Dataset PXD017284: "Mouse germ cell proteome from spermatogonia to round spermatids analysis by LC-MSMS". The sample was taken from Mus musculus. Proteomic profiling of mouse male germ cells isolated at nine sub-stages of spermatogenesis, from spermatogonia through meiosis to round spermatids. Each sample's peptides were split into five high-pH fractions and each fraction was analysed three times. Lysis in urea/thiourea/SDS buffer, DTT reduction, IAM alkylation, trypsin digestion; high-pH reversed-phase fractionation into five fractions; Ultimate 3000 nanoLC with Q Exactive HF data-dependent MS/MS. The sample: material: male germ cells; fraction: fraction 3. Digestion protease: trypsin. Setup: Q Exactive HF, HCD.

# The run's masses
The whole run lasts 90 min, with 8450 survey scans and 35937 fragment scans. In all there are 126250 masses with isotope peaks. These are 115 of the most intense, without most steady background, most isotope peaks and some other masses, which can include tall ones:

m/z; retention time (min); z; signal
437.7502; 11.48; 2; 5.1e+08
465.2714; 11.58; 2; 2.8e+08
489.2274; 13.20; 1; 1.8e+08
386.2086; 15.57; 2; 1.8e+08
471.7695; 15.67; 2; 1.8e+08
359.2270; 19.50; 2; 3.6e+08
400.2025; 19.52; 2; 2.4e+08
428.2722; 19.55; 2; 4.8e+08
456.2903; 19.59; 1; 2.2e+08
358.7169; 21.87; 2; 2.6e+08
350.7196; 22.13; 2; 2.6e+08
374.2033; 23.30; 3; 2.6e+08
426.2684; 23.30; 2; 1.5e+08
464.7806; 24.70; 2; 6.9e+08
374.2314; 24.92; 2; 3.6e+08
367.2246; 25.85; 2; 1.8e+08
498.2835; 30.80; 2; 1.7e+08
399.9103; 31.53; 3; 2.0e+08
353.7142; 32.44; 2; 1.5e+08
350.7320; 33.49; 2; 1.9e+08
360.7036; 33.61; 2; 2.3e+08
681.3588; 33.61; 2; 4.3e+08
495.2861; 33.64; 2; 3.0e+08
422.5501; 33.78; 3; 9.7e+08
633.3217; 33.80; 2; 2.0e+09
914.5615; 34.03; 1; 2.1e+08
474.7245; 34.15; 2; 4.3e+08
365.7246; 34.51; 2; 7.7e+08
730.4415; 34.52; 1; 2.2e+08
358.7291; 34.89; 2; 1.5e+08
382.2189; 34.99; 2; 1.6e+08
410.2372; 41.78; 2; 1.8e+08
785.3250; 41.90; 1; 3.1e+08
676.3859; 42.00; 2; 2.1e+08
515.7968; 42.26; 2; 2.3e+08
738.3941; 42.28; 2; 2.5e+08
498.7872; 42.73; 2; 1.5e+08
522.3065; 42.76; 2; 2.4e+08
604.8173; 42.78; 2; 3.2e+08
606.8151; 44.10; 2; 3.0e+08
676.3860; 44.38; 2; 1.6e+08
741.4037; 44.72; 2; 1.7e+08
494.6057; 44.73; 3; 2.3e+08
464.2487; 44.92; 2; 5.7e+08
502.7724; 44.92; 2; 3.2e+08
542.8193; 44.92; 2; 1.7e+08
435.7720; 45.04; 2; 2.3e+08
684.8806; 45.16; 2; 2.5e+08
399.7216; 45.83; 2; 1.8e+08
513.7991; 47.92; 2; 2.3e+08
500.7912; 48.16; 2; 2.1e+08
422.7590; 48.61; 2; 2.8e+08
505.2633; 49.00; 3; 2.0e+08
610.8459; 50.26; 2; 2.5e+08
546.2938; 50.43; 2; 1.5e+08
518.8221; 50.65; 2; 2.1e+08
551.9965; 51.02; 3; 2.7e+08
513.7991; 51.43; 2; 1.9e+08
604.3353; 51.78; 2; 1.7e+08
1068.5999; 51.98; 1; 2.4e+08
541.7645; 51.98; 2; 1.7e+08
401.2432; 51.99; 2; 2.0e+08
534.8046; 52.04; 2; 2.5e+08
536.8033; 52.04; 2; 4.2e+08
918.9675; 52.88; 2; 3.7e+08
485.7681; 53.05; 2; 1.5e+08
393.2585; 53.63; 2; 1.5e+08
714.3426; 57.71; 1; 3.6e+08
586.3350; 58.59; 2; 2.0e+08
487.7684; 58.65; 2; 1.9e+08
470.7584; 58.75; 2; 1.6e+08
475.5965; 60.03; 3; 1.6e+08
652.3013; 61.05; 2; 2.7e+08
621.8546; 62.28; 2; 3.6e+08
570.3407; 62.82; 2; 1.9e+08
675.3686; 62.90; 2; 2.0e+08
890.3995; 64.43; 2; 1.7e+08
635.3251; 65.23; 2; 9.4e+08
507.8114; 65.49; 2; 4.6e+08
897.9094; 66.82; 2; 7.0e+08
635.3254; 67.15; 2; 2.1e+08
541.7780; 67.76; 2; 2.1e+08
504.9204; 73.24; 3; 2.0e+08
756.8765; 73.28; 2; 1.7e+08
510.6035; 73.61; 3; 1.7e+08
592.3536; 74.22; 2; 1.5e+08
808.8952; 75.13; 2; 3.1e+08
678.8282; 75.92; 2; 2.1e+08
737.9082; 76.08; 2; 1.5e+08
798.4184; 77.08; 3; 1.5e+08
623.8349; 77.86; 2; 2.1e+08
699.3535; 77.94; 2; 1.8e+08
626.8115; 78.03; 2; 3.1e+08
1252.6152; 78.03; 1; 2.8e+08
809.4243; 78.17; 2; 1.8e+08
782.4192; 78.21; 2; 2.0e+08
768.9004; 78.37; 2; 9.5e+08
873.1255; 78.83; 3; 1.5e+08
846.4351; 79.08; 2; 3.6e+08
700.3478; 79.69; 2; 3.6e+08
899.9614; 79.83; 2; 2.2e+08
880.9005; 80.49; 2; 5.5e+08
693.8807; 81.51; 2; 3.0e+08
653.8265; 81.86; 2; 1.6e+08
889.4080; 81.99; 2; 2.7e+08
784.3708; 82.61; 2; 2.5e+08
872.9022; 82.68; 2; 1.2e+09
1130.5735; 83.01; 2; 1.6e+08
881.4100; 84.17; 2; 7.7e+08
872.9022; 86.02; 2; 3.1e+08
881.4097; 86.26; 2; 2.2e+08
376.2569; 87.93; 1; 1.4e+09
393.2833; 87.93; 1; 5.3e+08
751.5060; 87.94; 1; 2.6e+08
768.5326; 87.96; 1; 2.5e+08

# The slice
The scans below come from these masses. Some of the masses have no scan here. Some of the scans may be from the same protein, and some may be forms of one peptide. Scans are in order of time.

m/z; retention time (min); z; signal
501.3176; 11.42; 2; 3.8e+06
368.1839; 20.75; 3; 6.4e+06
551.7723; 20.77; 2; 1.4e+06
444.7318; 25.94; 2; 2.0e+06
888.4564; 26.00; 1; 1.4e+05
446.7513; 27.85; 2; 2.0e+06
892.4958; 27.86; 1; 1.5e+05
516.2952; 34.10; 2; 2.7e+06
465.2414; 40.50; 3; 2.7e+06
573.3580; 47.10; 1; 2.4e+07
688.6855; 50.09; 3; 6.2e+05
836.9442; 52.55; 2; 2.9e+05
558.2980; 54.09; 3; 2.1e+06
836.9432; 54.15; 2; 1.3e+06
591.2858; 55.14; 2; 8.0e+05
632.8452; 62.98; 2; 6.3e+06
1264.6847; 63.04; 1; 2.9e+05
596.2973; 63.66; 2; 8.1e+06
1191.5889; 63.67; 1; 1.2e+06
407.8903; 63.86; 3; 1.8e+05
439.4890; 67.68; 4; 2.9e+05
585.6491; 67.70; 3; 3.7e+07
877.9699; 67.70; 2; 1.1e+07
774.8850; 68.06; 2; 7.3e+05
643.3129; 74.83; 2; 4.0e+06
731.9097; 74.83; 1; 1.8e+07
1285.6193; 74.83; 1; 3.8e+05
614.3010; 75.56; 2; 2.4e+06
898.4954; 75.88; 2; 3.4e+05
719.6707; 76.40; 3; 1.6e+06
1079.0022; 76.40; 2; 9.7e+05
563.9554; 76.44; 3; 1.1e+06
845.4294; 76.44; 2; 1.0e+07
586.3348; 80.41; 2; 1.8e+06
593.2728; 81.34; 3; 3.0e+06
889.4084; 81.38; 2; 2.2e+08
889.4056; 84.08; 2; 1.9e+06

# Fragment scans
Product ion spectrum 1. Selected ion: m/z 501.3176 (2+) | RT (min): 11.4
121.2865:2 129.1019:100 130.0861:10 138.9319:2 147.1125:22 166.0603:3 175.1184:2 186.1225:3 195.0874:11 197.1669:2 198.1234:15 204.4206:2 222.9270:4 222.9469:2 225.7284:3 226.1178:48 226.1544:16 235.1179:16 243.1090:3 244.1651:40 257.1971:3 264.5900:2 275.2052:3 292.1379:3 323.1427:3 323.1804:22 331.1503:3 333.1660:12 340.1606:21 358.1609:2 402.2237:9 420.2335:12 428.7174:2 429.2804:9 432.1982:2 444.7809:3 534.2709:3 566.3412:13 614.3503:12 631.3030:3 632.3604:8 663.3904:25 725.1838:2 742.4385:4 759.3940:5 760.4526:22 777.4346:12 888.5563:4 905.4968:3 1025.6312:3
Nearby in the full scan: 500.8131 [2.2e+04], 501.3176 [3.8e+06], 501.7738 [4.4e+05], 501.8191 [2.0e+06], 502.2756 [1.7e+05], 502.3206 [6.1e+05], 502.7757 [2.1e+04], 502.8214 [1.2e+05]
Ions assigned: no ion series assigned
Interpretation: no reliable match

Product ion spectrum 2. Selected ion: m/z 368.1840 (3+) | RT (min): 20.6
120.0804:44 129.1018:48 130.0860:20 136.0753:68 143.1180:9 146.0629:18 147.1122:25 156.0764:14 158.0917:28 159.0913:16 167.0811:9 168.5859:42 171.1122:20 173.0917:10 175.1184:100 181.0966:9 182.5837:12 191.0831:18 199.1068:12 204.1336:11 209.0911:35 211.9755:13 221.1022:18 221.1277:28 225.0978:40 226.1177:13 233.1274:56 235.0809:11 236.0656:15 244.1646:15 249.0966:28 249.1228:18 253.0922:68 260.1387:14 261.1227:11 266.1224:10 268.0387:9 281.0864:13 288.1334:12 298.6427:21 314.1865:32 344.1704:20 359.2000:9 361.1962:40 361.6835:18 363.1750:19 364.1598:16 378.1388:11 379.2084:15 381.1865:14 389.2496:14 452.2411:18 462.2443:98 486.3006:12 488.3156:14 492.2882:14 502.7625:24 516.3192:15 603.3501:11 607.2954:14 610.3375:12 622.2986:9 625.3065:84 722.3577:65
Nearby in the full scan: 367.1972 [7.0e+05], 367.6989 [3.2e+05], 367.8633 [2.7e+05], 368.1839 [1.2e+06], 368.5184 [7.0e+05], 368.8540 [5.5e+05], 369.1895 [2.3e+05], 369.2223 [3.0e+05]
Ions assigned:
y1+ +R	175.1184
y2+ +W	361.1962
y3+ +T	462.2443
y4+ +Y	625.3065
y5+ +P	722.3577
y5++	361.6835
b3+ +KDH	381.1865
y1-NH3+	158.0917
y2-NH3+	344.1704
y4-H2O+	607.2954
b2-H2O+	226.1177
b3-H2O+	363.1750
b3-NH3+	364.1598
b3-NH3++	182.5837
imm. Y	136.0753
imm. W	159.0913
Interpretation: KDHPYTWR [0.99]

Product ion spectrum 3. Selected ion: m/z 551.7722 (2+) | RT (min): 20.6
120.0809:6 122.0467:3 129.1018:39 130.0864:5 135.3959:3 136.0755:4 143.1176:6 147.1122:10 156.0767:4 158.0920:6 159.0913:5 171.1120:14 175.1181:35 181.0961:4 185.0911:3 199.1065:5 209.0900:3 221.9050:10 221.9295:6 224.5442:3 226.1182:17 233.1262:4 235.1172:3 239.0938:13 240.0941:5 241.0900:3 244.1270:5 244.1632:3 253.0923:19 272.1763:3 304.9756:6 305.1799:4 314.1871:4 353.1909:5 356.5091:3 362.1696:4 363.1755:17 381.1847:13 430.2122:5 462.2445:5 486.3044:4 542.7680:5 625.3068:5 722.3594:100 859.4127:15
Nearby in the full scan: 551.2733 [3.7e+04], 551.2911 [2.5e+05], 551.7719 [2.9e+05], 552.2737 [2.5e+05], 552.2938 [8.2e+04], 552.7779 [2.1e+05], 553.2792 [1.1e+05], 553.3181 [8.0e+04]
The same neutral mass as scan 2, in a different charge state and at about the same time. The peaks in common include scan 2's b3+, y1+, y3+, y4+ and y5+.
Ions assigned:
y1+ +R	175.1181
y3+ +TW	462.2445
y4+ +Y	625.3068
y5+ +P	722.3594
y6+ +H	859.4127
y6++	430.2122
b2+ +KD	244.1270
b3+ +H	381.1847
y1-NH3+	158.0920
b2-H2O+	226.1182
b3-H2O+	363.1755
a3+	353.1909
p-H2O++	542.7680
internal HP	235.1172
internal DH	253.0923
internal PYT	362.1696
imm. Y	136.0755
imm. W	159.0913
Interpretation: KDHPYTWR [0.99]

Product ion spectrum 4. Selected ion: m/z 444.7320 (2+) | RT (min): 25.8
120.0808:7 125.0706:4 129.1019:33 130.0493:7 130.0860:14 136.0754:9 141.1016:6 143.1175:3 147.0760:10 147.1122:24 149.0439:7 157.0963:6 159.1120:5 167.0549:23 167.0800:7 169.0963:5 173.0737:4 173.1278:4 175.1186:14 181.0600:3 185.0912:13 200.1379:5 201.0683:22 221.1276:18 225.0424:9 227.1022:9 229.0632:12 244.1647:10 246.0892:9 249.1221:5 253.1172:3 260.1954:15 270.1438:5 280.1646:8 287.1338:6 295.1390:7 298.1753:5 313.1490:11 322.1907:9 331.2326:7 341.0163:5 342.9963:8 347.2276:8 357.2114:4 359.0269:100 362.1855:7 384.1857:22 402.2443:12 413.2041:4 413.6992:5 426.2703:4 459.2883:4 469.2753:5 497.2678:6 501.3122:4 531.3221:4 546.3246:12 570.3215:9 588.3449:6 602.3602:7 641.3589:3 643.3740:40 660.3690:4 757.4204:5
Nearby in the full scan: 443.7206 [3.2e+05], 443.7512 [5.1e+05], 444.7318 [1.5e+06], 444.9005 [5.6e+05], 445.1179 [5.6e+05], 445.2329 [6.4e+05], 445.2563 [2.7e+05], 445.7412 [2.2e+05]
Ions assigned:
y1+ +K	147.1122
y2+ +L	260.1954
y3+ +A	331.2326
y4+ +Q	459.2883
y5+ +S	546.3246
y6+ +P	643.3740
y6++	322.1907
y7+ +N	757.4204
b2+ +MN	246.0892
y1-H2O+	129.1019
y1-NH3+	130.0860
b2-NH3+	229.0632
internal SQA	287.1338
internal PSQ-H2O	295.1390
internal PSQ	313.1490
internal PSQA	384.1857
internal PSQAL	497.2678
Interpretation: MNPSQALK [0.99]

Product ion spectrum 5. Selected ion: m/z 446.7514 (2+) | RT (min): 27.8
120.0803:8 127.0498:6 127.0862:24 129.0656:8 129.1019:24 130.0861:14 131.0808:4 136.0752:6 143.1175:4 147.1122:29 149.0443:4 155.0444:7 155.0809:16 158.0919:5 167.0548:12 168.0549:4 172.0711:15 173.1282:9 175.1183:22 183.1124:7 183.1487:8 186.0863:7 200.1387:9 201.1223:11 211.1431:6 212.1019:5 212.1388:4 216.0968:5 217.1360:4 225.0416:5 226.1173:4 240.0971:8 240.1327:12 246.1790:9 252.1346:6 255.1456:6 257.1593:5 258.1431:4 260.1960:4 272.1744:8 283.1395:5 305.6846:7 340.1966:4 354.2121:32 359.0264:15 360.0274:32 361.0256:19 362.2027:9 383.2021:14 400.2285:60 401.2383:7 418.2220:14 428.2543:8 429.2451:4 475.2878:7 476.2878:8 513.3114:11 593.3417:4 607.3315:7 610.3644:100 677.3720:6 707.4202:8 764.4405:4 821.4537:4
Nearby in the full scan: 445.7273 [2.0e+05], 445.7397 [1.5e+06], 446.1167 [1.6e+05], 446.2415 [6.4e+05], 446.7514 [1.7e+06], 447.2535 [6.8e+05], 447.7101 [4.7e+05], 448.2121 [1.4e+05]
Ions assigned:
y1+ +R	175.1183
y4+ +PGA	400.2285
y5+ +L	513.3114
y5++	257.1593
y6+ +P	610.3644
y6++	305.6846
y7+ +P	707.4202
y7++	354.2121
y8+ +G	764.4405
y9+ +G	821.4537
b2+ +AG	129.0656
b3+ +G	186.0863
b4+ +P	283.1395
y4-NH3+	383.2021
y6-NH3+	593.3417
a3+	158.0919
a4+	255.1456
internal GGP	212.1019
internal PGA	226.1173
internal GPP	252.1346
Interpretation: AGGPPLPGAR [0.99]

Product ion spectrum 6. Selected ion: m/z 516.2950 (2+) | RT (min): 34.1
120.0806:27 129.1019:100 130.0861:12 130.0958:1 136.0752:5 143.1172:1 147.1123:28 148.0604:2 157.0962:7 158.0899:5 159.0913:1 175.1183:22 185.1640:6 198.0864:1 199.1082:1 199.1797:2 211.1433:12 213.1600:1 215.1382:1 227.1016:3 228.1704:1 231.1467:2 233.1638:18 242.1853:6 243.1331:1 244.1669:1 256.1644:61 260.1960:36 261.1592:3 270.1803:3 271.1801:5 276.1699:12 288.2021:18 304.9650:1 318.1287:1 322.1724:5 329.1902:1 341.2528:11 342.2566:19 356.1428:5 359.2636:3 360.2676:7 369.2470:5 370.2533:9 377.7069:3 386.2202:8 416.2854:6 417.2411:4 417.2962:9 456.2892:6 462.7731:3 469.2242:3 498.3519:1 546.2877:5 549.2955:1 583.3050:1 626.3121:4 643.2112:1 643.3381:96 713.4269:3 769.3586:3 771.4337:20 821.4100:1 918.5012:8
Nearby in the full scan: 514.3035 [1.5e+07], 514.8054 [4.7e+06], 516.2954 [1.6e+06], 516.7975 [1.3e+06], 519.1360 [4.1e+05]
Ions assigned:
y1+ +R	175.1183
y2+ +L	288.2021
y3+ +E	417.2411
y4+ +E	546.2877
y5+ +P	643.3381
y5++	322.1724
y6+ +K	771.4337
y6++	386.2202
y7+ +F	918.5012
b2+ +IF	261.1592
y1-NH3+	158.0899
y5-NH3+	626.3121
y6-NH3++	377.7069
a2+	233.1638
internal PEE	356.1428
internal PEEL	469.2242
imm. F	120.0806
y1-NH3+ M+1	159.0913
Interpretation: IFKPEELR [0.99]

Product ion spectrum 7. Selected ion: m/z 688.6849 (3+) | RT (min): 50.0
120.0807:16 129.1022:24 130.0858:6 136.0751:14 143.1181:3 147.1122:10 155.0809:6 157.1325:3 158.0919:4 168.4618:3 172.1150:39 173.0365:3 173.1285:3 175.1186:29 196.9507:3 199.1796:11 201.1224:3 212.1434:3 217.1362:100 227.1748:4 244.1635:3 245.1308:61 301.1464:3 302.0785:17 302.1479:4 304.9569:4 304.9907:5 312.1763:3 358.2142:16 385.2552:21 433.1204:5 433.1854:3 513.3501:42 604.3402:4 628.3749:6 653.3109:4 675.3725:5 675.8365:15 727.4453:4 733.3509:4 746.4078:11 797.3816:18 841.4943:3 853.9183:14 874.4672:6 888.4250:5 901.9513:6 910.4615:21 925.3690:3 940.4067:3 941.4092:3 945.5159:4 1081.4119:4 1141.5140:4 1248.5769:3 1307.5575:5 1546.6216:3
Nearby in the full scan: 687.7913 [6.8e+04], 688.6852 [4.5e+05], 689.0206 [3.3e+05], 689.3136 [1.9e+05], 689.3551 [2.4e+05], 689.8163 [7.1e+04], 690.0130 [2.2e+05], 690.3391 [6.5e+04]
Ions assigned:
y1+ +R	175.1186
y3+ +PL	385.2552
y4+ +K	513.3501
y5+ +D	628.3749
y6+ +V	727.4453
y7+ +N	841.4943
y13++	733.3509
y14++ +Q	797.3816
y15++ +I	853.9183
y16++ +L	910.4615
b2+ +MI	245.1308
b3+ +L	358.2142
y1-NH3+	158.0919
y16-NH3++	901.9513
a2+	217.1362
internal IL-CO	199.1796
internal IL	227.1748
Interpretation: MILIQDGSQNTNVDKPLR + a sodium ion in place of a proton (+21.982 Da) (site open) [0.90]

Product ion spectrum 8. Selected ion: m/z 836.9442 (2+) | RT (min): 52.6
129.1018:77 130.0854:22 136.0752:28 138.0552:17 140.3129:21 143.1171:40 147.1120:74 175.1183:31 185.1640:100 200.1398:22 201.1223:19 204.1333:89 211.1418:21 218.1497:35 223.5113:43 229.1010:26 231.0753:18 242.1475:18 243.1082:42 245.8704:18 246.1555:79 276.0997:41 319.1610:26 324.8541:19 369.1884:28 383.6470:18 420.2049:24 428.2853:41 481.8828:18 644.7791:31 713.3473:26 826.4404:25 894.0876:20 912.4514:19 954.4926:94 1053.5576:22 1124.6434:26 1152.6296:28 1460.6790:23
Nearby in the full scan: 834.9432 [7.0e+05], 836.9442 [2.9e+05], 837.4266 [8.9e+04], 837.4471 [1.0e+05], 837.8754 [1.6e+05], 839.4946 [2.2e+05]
Ions assigned:
y1+ +K	147.1120
y2+ +G	204.1333
y3+ +D	319.1610
y4+ +T	420.2049
b3+ +RPN(+0.98)	369.1884
b7+	713.3473
b8+ +I	826.4404
b9+ +Q	954.4926
b10+ +V	1053.5576
b11+ +V	1152.6296
y1-H2O+	129.1018
y1-NH3+	130.0854
Interpretation: RPN(+0.98)SGSLIQVVTTDGK [0.95]

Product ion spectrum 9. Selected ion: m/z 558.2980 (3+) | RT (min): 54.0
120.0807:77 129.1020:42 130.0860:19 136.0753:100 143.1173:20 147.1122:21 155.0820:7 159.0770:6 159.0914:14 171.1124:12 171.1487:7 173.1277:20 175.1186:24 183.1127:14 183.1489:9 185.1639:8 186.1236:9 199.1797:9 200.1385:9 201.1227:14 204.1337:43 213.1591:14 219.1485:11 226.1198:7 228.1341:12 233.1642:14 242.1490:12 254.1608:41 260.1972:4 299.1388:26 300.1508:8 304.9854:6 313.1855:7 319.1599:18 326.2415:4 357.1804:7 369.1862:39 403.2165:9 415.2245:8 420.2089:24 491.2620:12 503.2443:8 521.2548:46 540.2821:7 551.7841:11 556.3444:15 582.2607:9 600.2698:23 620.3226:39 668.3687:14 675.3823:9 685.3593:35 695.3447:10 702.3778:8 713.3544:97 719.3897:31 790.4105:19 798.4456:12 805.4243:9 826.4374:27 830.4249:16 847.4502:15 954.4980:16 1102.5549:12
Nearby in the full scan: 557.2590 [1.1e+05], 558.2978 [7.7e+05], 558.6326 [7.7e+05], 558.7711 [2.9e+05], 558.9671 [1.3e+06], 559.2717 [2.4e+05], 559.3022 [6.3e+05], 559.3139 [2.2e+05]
The same neutral mass as scan 8, in a different charge state. Recurring here: scan 8's b3+, b7+, b8+, b9+, y1+, y2+, y3+ and y4+.
Ions assigned:
y1+ +K	147.1122
y2+ +G	204.1337
y3+ +D	319.1599
y4+ +T	420.2089
y5+ +T	521.2548
y6+ +V	620.3226
y7+ +V	719.3897
y8+ +Q	847.4502
b2+ +RP	254.1608
b3+ +N(+0.98)	369.1862
b6+ +SGS	600.2698
b7+ +L	713.3544
b7++	357.1804
b8+ +I	826.4374
b9+ +Q	954.4980
y1-H2O+	129.1020
y1-NH3+	130.0860
y2-H2O+	186.1236
y5-H2O+	503.2443
y8-NH3+	830.4249
y8-H2O++	415.2245
b6-H2O+	582.2607
b7-H2O+	695.3447
a7+	685.3593
a8+	798.4456
internal SL-CO	173.1277
internal SL-H2O	183.1127
internal QV-CO	200.1385
internal SL	201.1227
internal QV	228.1341
internal IQ	242.1490
Interpretation: RPN(+0.98)SGSLIQVVTTDGK [0.90]

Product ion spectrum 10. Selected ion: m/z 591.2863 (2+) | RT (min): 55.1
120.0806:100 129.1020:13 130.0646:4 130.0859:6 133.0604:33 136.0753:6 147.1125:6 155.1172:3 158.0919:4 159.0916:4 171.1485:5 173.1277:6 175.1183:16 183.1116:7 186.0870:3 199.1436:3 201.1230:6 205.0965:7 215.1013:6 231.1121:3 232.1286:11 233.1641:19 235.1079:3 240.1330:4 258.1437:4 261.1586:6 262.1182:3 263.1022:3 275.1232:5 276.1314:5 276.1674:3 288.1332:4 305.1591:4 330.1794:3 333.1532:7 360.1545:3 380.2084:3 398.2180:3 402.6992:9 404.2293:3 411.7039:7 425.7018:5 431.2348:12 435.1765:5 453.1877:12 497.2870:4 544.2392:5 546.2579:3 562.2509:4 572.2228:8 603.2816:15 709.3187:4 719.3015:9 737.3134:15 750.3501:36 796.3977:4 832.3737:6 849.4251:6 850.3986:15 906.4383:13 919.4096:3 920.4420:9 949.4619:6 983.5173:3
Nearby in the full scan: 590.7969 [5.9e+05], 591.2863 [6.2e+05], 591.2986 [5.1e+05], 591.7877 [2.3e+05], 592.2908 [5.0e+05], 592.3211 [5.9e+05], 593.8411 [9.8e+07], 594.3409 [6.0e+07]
Ions assigned:
y1+ +R	175.1183
y4+ +NAA	431.2348
y5+ +D	546.2579
y6+ +G	603.2816
y7+ +F	750.3501
y8+ +V	849.4251
y9+ +G	906.4383
b3+ +GAF	276.1314
b4+ +G	333.1532
y1-NH3+	158.0919
a4+	305.1591
imm. F	120.0806
Interpretation: GAFGVFGDNAAR [0.99]

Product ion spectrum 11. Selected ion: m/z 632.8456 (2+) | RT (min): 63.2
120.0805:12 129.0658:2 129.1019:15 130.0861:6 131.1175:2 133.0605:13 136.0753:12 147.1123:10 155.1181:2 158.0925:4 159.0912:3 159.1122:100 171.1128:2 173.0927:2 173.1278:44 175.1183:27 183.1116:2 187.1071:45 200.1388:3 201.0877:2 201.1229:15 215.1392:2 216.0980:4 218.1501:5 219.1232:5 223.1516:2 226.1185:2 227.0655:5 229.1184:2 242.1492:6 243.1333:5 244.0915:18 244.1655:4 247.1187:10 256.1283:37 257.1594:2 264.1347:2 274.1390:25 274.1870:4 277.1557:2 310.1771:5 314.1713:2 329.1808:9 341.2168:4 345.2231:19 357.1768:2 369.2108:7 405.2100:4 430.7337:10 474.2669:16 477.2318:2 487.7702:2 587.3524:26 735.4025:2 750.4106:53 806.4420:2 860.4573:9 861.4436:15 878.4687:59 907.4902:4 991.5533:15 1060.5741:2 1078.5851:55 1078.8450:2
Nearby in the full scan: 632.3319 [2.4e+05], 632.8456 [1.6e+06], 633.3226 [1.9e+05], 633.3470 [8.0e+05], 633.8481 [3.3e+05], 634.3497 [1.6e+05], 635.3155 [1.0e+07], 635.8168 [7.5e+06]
Ions assigned:
y1+ +R	175.1183
y2+ +V	274.1870
y3+ +A	345.2231
y4+ +E	474.2669
y5+ +L	587.3524
y6+ +Y	750.4106
y7+ +Q	878.4687
y8+ +I	991.5533
y9+ +S	1078.5851
b2+ +SV	187.1071
b3+ +S	274.1390
y1-NH3+	158.0925
y2-NH3+	257.1594
y7-H2O+	860.4573
y7-NH3+	861.4436
y7-H2O++	430.7337
y8-NH3++	487.7702
y9-H2O+	1060.5741
b3-H2O+	256.1283
b4-H2O+	369.2108
a2+	159.1122
internal AV	171.1128
internal EA-CO	173.0927
internal SI-CO	173.1278
internal SI-H2O	183.1116
internal EA	201.0877
internal SI	201.1229
internal LE-CO	215.1392
internal IQ	242.1492
internal LE	243.1333
internal YL	277.1557
internal LEA	314.1713
internal SIQ	329.1808
internal IQY	405.2100
internal YLEA	477.2318
imm. Y	136.0753
Interpretation: SVSIQYLEAVR [0.99]

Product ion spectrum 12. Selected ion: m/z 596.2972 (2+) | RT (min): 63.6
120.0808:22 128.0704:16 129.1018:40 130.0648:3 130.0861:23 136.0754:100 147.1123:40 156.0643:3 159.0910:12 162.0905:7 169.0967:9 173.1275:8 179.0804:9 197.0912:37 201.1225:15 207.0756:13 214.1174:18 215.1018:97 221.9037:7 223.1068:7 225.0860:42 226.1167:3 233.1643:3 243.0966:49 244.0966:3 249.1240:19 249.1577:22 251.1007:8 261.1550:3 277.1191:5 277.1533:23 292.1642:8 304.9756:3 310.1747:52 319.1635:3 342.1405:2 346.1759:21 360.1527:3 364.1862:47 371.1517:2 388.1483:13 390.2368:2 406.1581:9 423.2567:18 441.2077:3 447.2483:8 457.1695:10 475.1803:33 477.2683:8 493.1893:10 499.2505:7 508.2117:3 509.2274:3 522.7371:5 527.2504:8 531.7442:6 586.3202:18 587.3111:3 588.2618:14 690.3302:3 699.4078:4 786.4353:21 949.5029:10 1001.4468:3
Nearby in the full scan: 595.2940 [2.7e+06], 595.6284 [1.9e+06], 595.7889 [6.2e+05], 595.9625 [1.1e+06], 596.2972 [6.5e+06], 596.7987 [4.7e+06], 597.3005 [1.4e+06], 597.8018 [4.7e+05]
Ions assigned:
y1+ +K	147.1123
y2+ +Y	310.1747
y3+ +I	423.2567
y4+ +Y	586.3202
y5+ +I	699.4078
y6+ +S	786.4353
y7+ +Y	949.5029
b1+ +(+26.02)-E	156.0643
b2+ +S	243.0966
b3+ +Y	406.1581
b4+ +S	493.1893
y1-H2O+	129.1018
y1-NH3+	130.0861
y2-H2O+	292.1642
b2-H2O+	225.0860
b3-H2O+	388.1483
b4-H2O+	475.1803
b5-H2O+	588.2618
a1+	128.0704
a2+	215.1018
internal SI-CO	173.1275
internal SI	201.1225
internal SY-CO	223.1068
internal IY-CO	249.1577
internal SY	251.1007
internal IY	277.1533
internal YSI-H2O	346.1759
internal YSI	364.1862
internal IYI	390.2368
internal SIYI	477.2683
internal YSIY	527.2504
imm. Y	136.0754
Interpretation: (+26.02)-ESYSIYIYK [0.90]

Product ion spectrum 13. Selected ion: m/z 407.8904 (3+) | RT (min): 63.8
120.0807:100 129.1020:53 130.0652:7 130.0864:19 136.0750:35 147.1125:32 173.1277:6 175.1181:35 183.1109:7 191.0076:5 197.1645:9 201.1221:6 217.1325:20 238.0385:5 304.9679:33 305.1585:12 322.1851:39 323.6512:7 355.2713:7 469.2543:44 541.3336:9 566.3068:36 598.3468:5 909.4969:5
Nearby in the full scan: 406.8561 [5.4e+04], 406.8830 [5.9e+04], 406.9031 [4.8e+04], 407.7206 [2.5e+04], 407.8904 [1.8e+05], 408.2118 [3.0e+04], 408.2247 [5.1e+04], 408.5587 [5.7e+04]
Ions assigned:
y1+ +R	175.1181
y2+ +F	322.1851
y3+ +F	469.2543
y4+ +P	566.3068
b3+ +KLL	355.2713
b5+ +AD	541.3336
y2-NH3+	305.1585
imm. F	120.0807
Interpretation: KLLADDPFFR [0.99]

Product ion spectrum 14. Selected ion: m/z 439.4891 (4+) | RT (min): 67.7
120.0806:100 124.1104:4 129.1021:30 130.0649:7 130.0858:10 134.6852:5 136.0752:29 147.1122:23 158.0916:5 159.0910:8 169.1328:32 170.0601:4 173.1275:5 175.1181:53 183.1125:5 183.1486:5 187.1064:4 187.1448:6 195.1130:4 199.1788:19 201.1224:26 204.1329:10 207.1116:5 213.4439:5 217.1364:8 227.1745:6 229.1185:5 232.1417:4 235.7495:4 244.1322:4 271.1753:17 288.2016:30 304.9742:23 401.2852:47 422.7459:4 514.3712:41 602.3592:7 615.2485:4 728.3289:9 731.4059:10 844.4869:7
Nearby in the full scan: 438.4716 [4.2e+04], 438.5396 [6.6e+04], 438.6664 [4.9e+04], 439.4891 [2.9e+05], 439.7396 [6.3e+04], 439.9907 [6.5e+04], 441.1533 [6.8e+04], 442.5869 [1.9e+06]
Ions assigned:
y1+ +R	175.1181
y2+ +L	288.2016
y3+ +I	401.2852
y4+ +L	514.3712
b2+ +LS	201.1224
b6+	728.3289
y1-NH3+	158.0916
y2-NH3+	271.1753
b2-H2O+	183.1125
a2+	173.1275
internal SV	187.1064
internal LI-CO	199.1788
internal LI	227.1745
imm. F	120.0806
Interpretation: LSFQHDPETSVLILR [0.90]

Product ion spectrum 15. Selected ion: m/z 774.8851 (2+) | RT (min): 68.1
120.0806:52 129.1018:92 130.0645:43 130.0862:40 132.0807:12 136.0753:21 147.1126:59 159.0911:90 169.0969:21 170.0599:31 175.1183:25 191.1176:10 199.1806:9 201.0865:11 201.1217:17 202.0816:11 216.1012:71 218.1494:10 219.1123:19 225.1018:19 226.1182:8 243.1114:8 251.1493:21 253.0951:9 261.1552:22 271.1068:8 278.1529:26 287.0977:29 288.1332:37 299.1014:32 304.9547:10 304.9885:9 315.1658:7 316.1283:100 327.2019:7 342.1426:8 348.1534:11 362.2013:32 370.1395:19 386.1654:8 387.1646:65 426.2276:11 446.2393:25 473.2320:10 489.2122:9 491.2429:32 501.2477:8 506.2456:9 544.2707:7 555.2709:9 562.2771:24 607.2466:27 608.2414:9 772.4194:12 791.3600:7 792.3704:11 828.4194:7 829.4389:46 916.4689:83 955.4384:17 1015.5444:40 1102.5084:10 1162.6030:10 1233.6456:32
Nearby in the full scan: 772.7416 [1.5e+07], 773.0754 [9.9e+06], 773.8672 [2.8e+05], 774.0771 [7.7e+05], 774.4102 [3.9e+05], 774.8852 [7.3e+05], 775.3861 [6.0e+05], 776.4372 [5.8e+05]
Ions assigned:
y1+ +K	147.1126
y2+ +N	261.1552
y3+ +T	362.2013
y4+ +E	491.2429
y5+ +A	562.2771
y7+ +PL	772.4194
y8+ +G	829.4389
y9+ +S	916.4689
y10+ +V	1015.5444
y11+ +F	1162.6030
y12+ +A	1233.6456
b2+ +WE	316.1283
b3+ +A	387.1646
y1-H2O+	129.1018
y1-NH3+	130.0862
y4-H2O+	473.2320
y5-H2O+	544.2707
a2+	288.1332
internal AF-CO	191.1176
internal EA	201.0865
internal AF	219.1123
internal EAF	348.1534
imm. F	120.0806
imm. W	159.0911
Interpretation: WEAFVSGPLAETNK [0.99]

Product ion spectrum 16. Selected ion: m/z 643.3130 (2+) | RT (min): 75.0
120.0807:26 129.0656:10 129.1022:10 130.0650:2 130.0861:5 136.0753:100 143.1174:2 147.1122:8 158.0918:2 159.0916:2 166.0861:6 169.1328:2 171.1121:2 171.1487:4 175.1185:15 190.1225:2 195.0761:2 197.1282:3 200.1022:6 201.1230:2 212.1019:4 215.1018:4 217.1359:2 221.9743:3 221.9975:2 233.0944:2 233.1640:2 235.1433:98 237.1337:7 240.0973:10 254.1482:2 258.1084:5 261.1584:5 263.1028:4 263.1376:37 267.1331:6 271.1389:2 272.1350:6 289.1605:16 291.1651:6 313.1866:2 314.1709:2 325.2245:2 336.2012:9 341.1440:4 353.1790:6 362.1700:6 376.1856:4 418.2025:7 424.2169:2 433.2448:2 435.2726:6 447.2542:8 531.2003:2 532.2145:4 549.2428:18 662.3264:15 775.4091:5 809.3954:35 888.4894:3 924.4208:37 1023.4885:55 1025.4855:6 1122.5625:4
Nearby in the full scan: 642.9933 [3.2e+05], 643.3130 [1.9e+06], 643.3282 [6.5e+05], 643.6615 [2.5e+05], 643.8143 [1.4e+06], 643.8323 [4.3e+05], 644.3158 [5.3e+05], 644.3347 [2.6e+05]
Ions assigned:
y1+ +R	175.1185
y2+ +N	289.1605
y3+ +E	418.2025
y4+ +M	549.2428
y5+ +L	662.3264
y6+ +F	809.3954
y7+ +D	924.4208
y8+ +V	1023.4885
y9+ +V	1122.5625
b2+ +YV	263.1376
y1-NH3+	158.0918
y2-NH3+	272.1350
y4-NH3+	532.2145
a2+	235.1433
internal VD	215.1018
internal FL-CO	233.1640
internal FL	261.1584
internal DF	263.1028
internal VVD	314.1709
internal VDF	362.1700
internal DFL	376.1856
imm. F	120.0807
imm. Y	136.0753
Interpretation: YVVDFLMENR [0.99]

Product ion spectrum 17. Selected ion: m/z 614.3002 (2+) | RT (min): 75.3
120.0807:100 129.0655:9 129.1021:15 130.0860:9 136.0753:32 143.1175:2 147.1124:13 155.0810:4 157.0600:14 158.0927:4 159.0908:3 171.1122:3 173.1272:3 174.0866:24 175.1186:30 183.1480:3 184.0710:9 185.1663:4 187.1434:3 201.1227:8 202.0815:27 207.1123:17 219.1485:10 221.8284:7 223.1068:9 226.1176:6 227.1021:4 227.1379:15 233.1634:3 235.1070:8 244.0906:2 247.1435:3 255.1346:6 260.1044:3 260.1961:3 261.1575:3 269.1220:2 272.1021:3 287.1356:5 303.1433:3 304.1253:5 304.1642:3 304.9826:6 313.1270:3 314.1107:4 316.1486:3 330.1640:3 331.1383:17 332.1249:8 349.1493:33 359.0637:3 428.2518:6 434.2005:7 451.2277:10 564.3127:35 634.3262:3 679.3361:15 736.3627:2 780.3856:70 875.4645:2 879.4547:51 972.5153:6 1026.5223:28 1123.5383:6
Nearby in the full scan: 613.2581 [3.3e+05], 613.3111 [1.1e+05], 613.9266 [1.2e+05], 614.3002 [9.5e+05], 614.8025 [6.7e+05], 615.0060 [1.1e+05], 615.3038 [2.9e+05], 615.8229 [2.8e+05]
Ions assigned:
y1+ +R	175.1186
y2+ +E	304.1642
y3+ +F	451.2277
y4+ +I	564.3127
y5+ +D	679.3361
y6+ +T	780.3856
y7+ +V	879.4547
y8+ +F	1026.5223
b2+ +NS	202.0815
b3+ +F	349.1493
y1-NH3+	158.0927
y2-NH3+	287.1356
y3-NH3+	434.2005
b2-H2O+	184.0710
b3-H2O+	331.1383
b3-NH3+	332.1249
a2+	174.0866
internal VT-CO	173.1272
internal VT	201.1227
internal SF-CO	207.1123
internal FV-CO	219.1485
internal IF-CO	233.1634
internal SF	235.1070
internal FV	247.1435
internal IF	261.1575
internal VTD	316.1486
internal TDI	330.1640
imm. F	120.0807
Interpretation: NSFVTDIFER [0.99]

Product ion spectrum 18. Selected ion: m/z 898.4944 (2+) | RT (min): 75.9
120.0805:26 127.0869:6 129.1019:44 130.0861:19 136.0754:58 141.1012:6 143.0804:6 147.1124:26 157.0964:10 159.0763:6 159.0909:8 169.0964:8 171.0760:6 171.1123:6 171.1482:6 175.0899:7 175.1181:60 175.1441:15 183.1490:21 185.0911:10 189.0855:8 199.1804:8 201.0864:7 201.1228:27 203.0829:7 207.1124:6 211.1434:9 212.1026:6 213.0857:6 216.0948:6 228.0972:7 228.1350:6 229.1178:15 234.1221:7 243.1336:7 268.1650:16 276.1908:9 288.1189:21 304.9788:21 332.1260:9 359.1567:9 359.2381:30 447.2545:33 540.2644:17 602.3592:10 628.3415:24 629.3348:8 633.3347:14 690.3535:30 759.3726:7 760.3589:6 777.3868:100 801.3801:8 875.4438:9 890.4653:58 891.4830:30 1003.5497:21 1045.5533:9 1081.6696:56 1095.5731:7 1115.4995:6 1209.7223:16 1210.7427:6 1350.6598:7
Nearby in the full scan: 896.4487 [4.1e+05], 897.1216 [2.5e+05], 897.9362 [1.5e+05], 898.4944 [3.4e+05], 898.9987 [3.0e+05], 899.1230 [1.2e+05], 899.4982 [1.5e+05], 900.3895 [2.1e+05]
Ions assigned:
y1+ +R	175.1181
y5+	602.3592
y10+	1081.6696
y11+ +Q	1209.7223
b3+ +SEA	288.1189
b4+ +A	359.1567
a2+	189.0855
Interpretation: SEAAEVQPVIGISQLVR [0.90]

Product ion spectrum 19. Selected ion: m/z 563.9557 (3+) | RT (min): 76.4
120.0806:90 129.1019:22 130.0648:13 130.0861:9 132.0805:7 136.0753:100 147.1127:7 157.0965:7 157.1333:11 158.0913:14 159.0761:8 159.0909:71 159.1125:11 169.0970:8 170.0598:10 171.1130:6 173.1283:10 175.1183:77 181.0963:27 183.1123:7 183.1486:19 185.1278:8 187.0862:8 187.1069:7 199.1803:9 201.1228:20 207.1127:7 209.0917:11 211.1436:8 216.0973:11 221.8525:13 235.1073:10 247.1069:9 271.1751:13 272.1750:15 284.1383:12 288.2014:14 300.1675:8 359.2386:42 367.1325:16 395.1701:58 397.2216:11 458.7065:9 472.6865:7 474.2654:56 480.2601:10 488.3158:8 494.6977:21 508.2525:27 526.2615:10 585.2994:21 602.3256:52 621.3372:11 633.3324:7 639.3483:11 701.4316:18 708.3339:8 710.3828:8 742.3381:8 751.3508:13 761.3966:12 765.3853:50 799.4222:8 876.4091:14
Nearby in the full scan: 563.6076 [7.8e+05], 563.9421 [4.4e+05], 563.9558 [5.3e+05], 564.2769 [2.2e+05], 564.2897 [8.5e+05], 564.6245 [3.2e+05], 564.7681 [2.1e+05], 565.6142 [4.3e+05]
Ions assigned:
y1+ +R	175.1183
y2+ +I	288.2014
y3+ +A	359.2386
y4+ +D	474.2654
y5+ +Q	602.3256
y6+ +Y	765.3853
b4+	526.2615
b5+ +L	639.3483
b6+ +A	710.3828
y1-NH3+	158.0913
y2-NH3+	271.1751
y5-NH3+	585.2994
y7-NH3+	876.4091
b2-H2O+	209.0917
b3-H2O+	395.1701
b4-H2O+	508.2525
b5-H2O+	621.3372
internal LA-CO	157.1333
internal AS	159.0761
internal LA	185.1278
internal SQ	216.0973
internal WL-CO	272.1750
internal PW	284.1383
internal WL	300.1675
internal PWL	397.2216
imm. Y	136.0753
imm. W	159.0909
Interpretation: EPWLLASQYQDAIR [0.99]

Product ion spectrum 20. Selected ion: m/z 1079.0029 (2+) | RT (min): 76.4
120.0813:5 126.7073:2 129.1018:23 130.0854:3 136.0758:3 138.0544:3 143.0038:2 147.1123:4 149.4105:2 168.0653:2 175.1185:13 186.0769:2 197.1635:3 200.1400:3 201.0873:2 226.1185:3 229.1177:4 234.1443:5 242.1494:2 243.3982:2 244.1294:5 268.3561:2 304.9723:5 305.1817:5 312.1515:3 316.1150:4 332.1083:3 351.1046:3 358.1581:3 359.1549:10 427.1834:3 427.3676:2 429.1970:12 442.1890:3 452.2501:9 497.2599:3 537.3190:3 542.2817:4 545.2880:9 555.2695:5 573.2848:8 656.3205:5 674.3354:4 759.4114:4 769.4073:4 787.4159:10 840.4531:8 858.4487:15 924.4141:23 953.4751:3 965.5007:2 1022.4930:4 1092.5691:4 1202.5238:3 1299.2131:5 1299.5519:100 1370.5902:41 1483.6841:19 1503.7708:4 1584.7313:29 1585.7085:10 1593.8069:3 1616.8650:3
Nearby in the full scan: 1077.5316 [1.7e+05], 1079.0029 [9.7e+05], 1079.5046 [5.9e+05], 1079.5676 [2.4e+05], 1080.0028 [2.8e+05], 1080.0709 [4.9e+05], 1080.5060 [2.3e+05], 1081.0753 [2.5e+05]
Ions assigned:
y1+ +R	175.1185
y7+	924.4141
y10+ +PYD	1299.5519
y11+ +A	1370.5902
y12+ +L	1483.6841
y13+ +T	1584.7313
b2+ +KD	244.1294
b3+ +D	359.1549
b5+ +TL	573.2848
b6+ +T	674.3354
b7+ +L	787.4159
b8+ +A	858.4487
b2-H2O+	226.1185
b4-H2O+	442.1890
b5-H2O+	555.2695
b6-H2O+	656.3205
b7-H2O+	769.4073
b8-H2O+	840.4531
a5+	545.2880
internal DDT	332.1083
imm. F	120.0813
imm. Y	136.0758
Interpretation: KDDTLTLAPYDAC(+57.02)WNAFR [0.99]
Probably mixed in: IDEALINSHVLATSEIFASK, charge 2, m/z 1079.57; its peaks: y1+ 147.1123, b2+ 229.1177, y2+ 234.1443, y3+ 305.1817, b3+ 358.1581, b4+ 429.1970, y4+ 452.2501, b5+ 542.2817, b10+ 1092.5691, y14+ 1503.7708, b15+ 1593.8069, y15+ 1616.8650

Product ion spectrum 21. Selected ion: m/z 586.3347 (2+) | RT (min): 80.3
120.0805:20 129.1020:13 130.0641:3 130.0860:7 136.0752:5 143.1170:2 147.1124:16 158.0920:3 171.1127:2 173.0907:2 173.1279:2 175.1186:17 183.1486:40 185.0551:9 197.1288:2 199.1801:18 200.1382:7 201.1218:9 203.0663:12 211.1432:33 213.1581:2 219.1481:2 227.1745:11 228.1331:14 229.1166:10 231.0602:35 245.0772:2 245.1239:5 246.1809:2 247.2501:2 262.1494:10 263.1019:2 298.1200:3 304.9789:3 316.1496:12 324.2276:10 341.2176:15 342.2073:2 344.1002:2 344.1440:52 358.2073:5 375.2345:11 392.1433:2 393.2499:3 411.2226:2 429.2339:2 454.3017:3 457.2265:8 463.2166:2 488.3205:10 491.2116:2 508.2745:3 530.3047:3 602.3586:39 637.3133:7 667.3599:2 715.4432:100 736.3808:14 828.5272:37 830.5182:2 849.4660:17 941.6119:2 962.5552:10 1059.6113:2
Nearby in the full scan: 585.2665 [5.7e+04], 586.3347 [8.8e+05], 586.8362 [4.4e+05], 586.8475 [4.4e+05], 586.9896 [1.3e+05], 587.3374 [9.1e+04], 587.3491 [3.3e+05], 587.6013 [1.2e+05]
Ions assigned:
y1+ +R	175.1186
y2+ +S	262.1494
y3+ +I	375.2345
y4+ +I	488.3205
y5+ +N	602.3586
y6+ +L	715.4432
y7+ +I	828.5272
y8+ +L	941.6119
b2+ +DD	231.0602
b3+ +L	344.1440
b4+ +I	457.2265
y1-NH3+	158.0920
y2-NH3+	245.1239
y3-NH3+	358.2073
a2+	203.0663
a3+	316.1496
a4+	429.2339
internal IS-CO	173.1279
internal LI-CO	199.1801
internal LN-CO	200.1382
internal IS	201.1218
internal LI	227.1745
internal LN	228.1331
internal DL	229.1166
internal ILN	341.2176
internal LILN	454.3017
Interpretation: DDLILNIISR [0.99]

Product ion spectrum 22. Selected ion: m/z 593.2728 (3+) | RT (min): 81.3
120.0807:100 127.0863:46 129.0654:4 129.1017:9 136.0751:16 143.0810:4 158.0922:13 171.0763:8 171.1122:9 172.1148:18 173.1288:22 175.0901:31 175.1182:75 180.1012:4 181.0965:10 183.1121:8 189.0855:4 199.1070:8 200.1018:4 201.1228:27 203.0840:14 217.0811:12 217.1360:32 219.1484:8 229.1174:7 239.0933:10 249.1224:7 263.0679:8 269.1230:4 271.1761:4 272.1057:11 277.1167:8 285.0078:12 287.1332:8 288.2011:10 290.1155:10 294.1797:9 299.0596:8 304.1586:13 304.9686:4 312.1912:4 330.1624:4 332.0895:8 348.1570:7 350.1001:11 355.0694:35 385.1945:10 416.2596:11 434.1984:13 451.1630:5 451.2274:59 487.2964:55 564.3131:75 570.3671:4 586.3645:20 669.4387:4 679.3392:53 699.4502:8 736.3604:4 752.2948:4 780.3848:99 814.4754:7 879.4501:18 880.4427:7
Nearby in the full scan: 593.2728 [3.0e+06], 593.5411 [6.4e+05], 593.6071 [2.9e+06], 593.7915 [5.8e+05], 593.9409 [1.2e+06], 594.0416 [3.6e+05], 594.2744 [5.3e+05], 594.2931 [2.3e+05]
Against scan 17, the neutral mass is about 550.21 Da heavier. Recurring here: scan 17's y1+, y2+, y3+, y4+, y5+, y6+ and y7+. Moved by the same mass: that scan's b2+ to 752.2948 (b7+ here).
Ions assigned:
y1+ +R	175.1182
y2+ +E	304.1586
y3+ +F	451.2274
y4+ +I	564.3131
y5+ +D	679.3392
y6+ +T	780.3848
y7+ +V	879.4501
b2+ +AM	203.0840
b3+ +S	290.1155
b7+	752.2948
y1-NH3+	158.0922
y2-NH3+	287.1332
y3-NH3+	434.1984
b3-H2O+	272.1057
a2+	175.0901
internal SI-CO	173.1288
internal SI-H2O	183.1121
internal TD-CO	189.0855
internal SI	201.1228
internal TD	217.0811
internal DI	229.1174
internal FE-CO	249.1224
internal M(+15.99)N(+0.98)	263.0679
internal FE	277.1167
internal TDI	330.1624
internal M(+15.99)N(+0.98)S-H2O	332.0895
internal SIM(+15.99)	348.1570
internal M(+15.99)N(+0.98)S	350.1001
imm. F	120.0807
Interpretation: AMSIM(+15.99)N(+0.98)SFVTDIFER [0.95]

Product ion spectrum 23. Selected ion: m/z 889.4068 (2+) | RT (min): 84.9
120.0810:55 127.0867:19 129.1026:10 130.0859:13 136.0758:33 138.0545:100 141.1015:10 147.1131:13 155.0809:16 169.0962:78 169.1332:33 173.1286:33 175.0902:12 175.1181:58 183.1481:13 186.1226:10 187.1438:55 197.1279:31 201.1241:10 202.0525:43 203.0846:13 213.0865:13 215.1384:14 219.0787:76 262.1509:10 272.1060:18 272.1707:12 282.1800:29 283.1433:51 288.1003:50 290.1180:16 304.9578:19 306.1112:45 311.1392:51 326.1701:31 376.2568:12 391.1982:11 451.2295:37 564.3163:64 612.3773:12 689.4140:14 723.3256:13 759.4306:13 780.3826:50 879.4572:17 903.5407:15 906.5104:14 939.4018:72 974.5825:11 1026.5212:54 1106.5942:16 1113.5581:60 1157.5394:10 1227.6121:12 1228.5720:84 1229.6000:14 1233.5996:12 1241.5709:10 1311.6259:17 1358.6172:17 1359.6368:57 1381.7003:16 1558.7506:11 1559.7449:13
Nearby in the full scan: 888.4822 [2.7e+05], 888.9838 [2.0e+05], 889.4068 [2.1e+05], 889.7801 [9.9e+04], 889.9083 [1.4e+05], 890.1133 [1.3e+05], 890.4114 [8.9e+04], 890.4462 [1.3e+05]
Same neutral mass as scan 22, in a different charge state, but 4 min later. A modification may sit on another residue here, which would move the fragments between the two sites. The peaks in common include scan 22's y1+, y3+, y4+, y6+ and y7+.
Ions assigned:
y1+ +R	175.1181
y3+ +FE	451.2295
y4+ +I	564.3163
y6+ +TD	780.3826
y7+ +V	879.4572
y8+ +F	1026.5212
y9+ +S	1113.5581
y10+ +N(+0.98)	1228.5720
y11+ +M	1359.6368
y13+ +SI	1559.7449
b2+ +AM(+15.99)	219.0787
b3+ +S	306.1112
b2-CH4SO+	155.0809
b3-H2O+	288.1003
imm. F	120.0810
Interpretation: AM(+15.99)SIMN(+0.98)SFVTDIFER [0.99]

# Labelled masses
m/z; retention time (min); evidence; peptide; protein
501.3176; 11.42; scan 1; unassigned; -
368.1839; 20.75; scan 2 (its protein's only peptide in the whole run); KDHPYTWR; Ppme1 (rests on one peptide)
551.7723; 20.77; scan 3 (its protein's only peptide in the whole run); KDHPYTWR; Ppme1 (rests on one peptide)
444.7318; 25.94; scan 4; MNPSQALK; Ints2
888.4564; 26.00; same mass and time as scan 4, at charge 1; MNPSQALK; Ints2
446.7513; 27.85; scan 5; AGGPPLPGAR; Predicted gene 8334 (A0ABA7IXC4)
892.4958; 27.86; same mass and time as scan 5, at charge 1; AGGPPLPGAR; Predicted gene 8334 (A0ABA7IXC4)
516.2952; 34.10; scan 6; IFKPEELR; Crebbp (or a close relative)
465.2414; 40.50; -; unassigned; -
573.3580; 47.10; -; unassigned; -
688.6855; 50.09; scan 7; MILIQDGSQNTNVDKPLR plus a sodium ion in place of a proton (+21.982 Da), site not determined; Khsrp
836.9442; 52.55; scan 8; RPN(+0.98)SGSLIQVVTTDGK; Qdpr
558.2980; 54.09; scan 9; RPN(+0.98)SGSLIQVVTTDGK; Qdpr
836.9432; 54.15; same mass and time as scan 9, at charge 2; RPN(+0.98)SGSLIQVVTTDGK; Qdpr
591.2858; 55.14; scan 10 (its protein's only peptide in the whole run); GAFGVFGDNAAR; Nrk (rests on one peptide)
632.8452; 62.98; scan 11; SVSIQYLEAVR; Acy1
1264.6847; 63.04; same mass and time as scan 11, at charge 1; SVSIQYLEAVR; Acy1
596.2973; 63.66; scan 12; (+26.02)-ESYSIYIYK; H2bc1
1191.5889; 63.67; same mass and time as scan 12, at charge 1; (+26.02)-ESYSIYIYK; H2bc1
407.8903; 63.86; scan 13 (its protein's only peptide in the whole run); KLLADDPFFR; Coq8b (rests on one peptide)
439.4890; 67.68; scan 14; LSFQHDPETSVLILR; Ganab
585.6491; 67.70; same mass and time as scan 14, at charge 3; LSFQHDPETSVLILR; Ganab
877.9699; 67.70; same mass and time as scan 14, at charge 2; LSFQHDPETSVLILR; Ganab
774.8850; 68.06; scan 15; WEAFVSGPLAETNK; Ppp6r1
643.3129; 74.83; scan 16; YVVDFLMENR; Eif2b3
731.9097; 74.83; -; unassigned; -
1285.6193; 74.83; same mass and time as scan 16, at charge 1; YVVDFLMENR; Eif2b3
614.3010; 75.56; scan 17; NSFVTDIFER; H2bc1
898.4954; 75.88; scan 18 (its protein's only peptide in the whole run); SEAAEVQPVIGISQLVR; Pik3ip1 (rests on one peptide)
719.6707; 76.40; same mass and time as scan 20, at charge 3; KDDTLTLAPYDAC(+57.02)WNAFR; Eif2b3
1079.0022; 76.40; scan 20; KDDTLTLAPYDAC(+57.02)WNAFR; Eif2b3
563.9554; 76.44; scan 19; EPWLLASQYQDAIR; Ganab
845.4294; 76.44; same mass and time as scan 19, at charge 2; EPWLLASQYQDAIR; Ganab
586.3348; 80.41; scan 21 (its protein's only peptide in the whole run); DDLILNIISR; Tmem126a (rests on one peptide)
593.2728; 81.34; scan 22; AMSIM(+15.99)N(+0.98)SFVTDIFER; H2bc1
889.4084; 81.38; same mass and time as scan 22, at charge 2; AMSIM(+15.99)N(+0.98)SFVTDIFER; H2bc1
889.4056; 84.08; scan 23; AM(+15.99)SIMN(+0.98)SFVTDIFER; H2bc1

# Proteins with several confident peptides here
- Scans 12, 17, 22 and 23: 3 peptides of Histone H2B type 1-A (H2bc1, P70696). These scans cover residues 37-45 and 60-74 of its 127 residues.
- Scans 14 and 19: 2 peptides of Neutral alpha-glucosidase AB (Ganab, Q8BHN3). These scans cover residues 685-698 and 915-929 of its 944 residues.
- Scans 16 and 20: 2 peptides of Translation initiation factor eIF2B subunit gamma (Eif2b3, B1AUN2). These scans cover residues 210-219 and 269-286 of its 452 residues.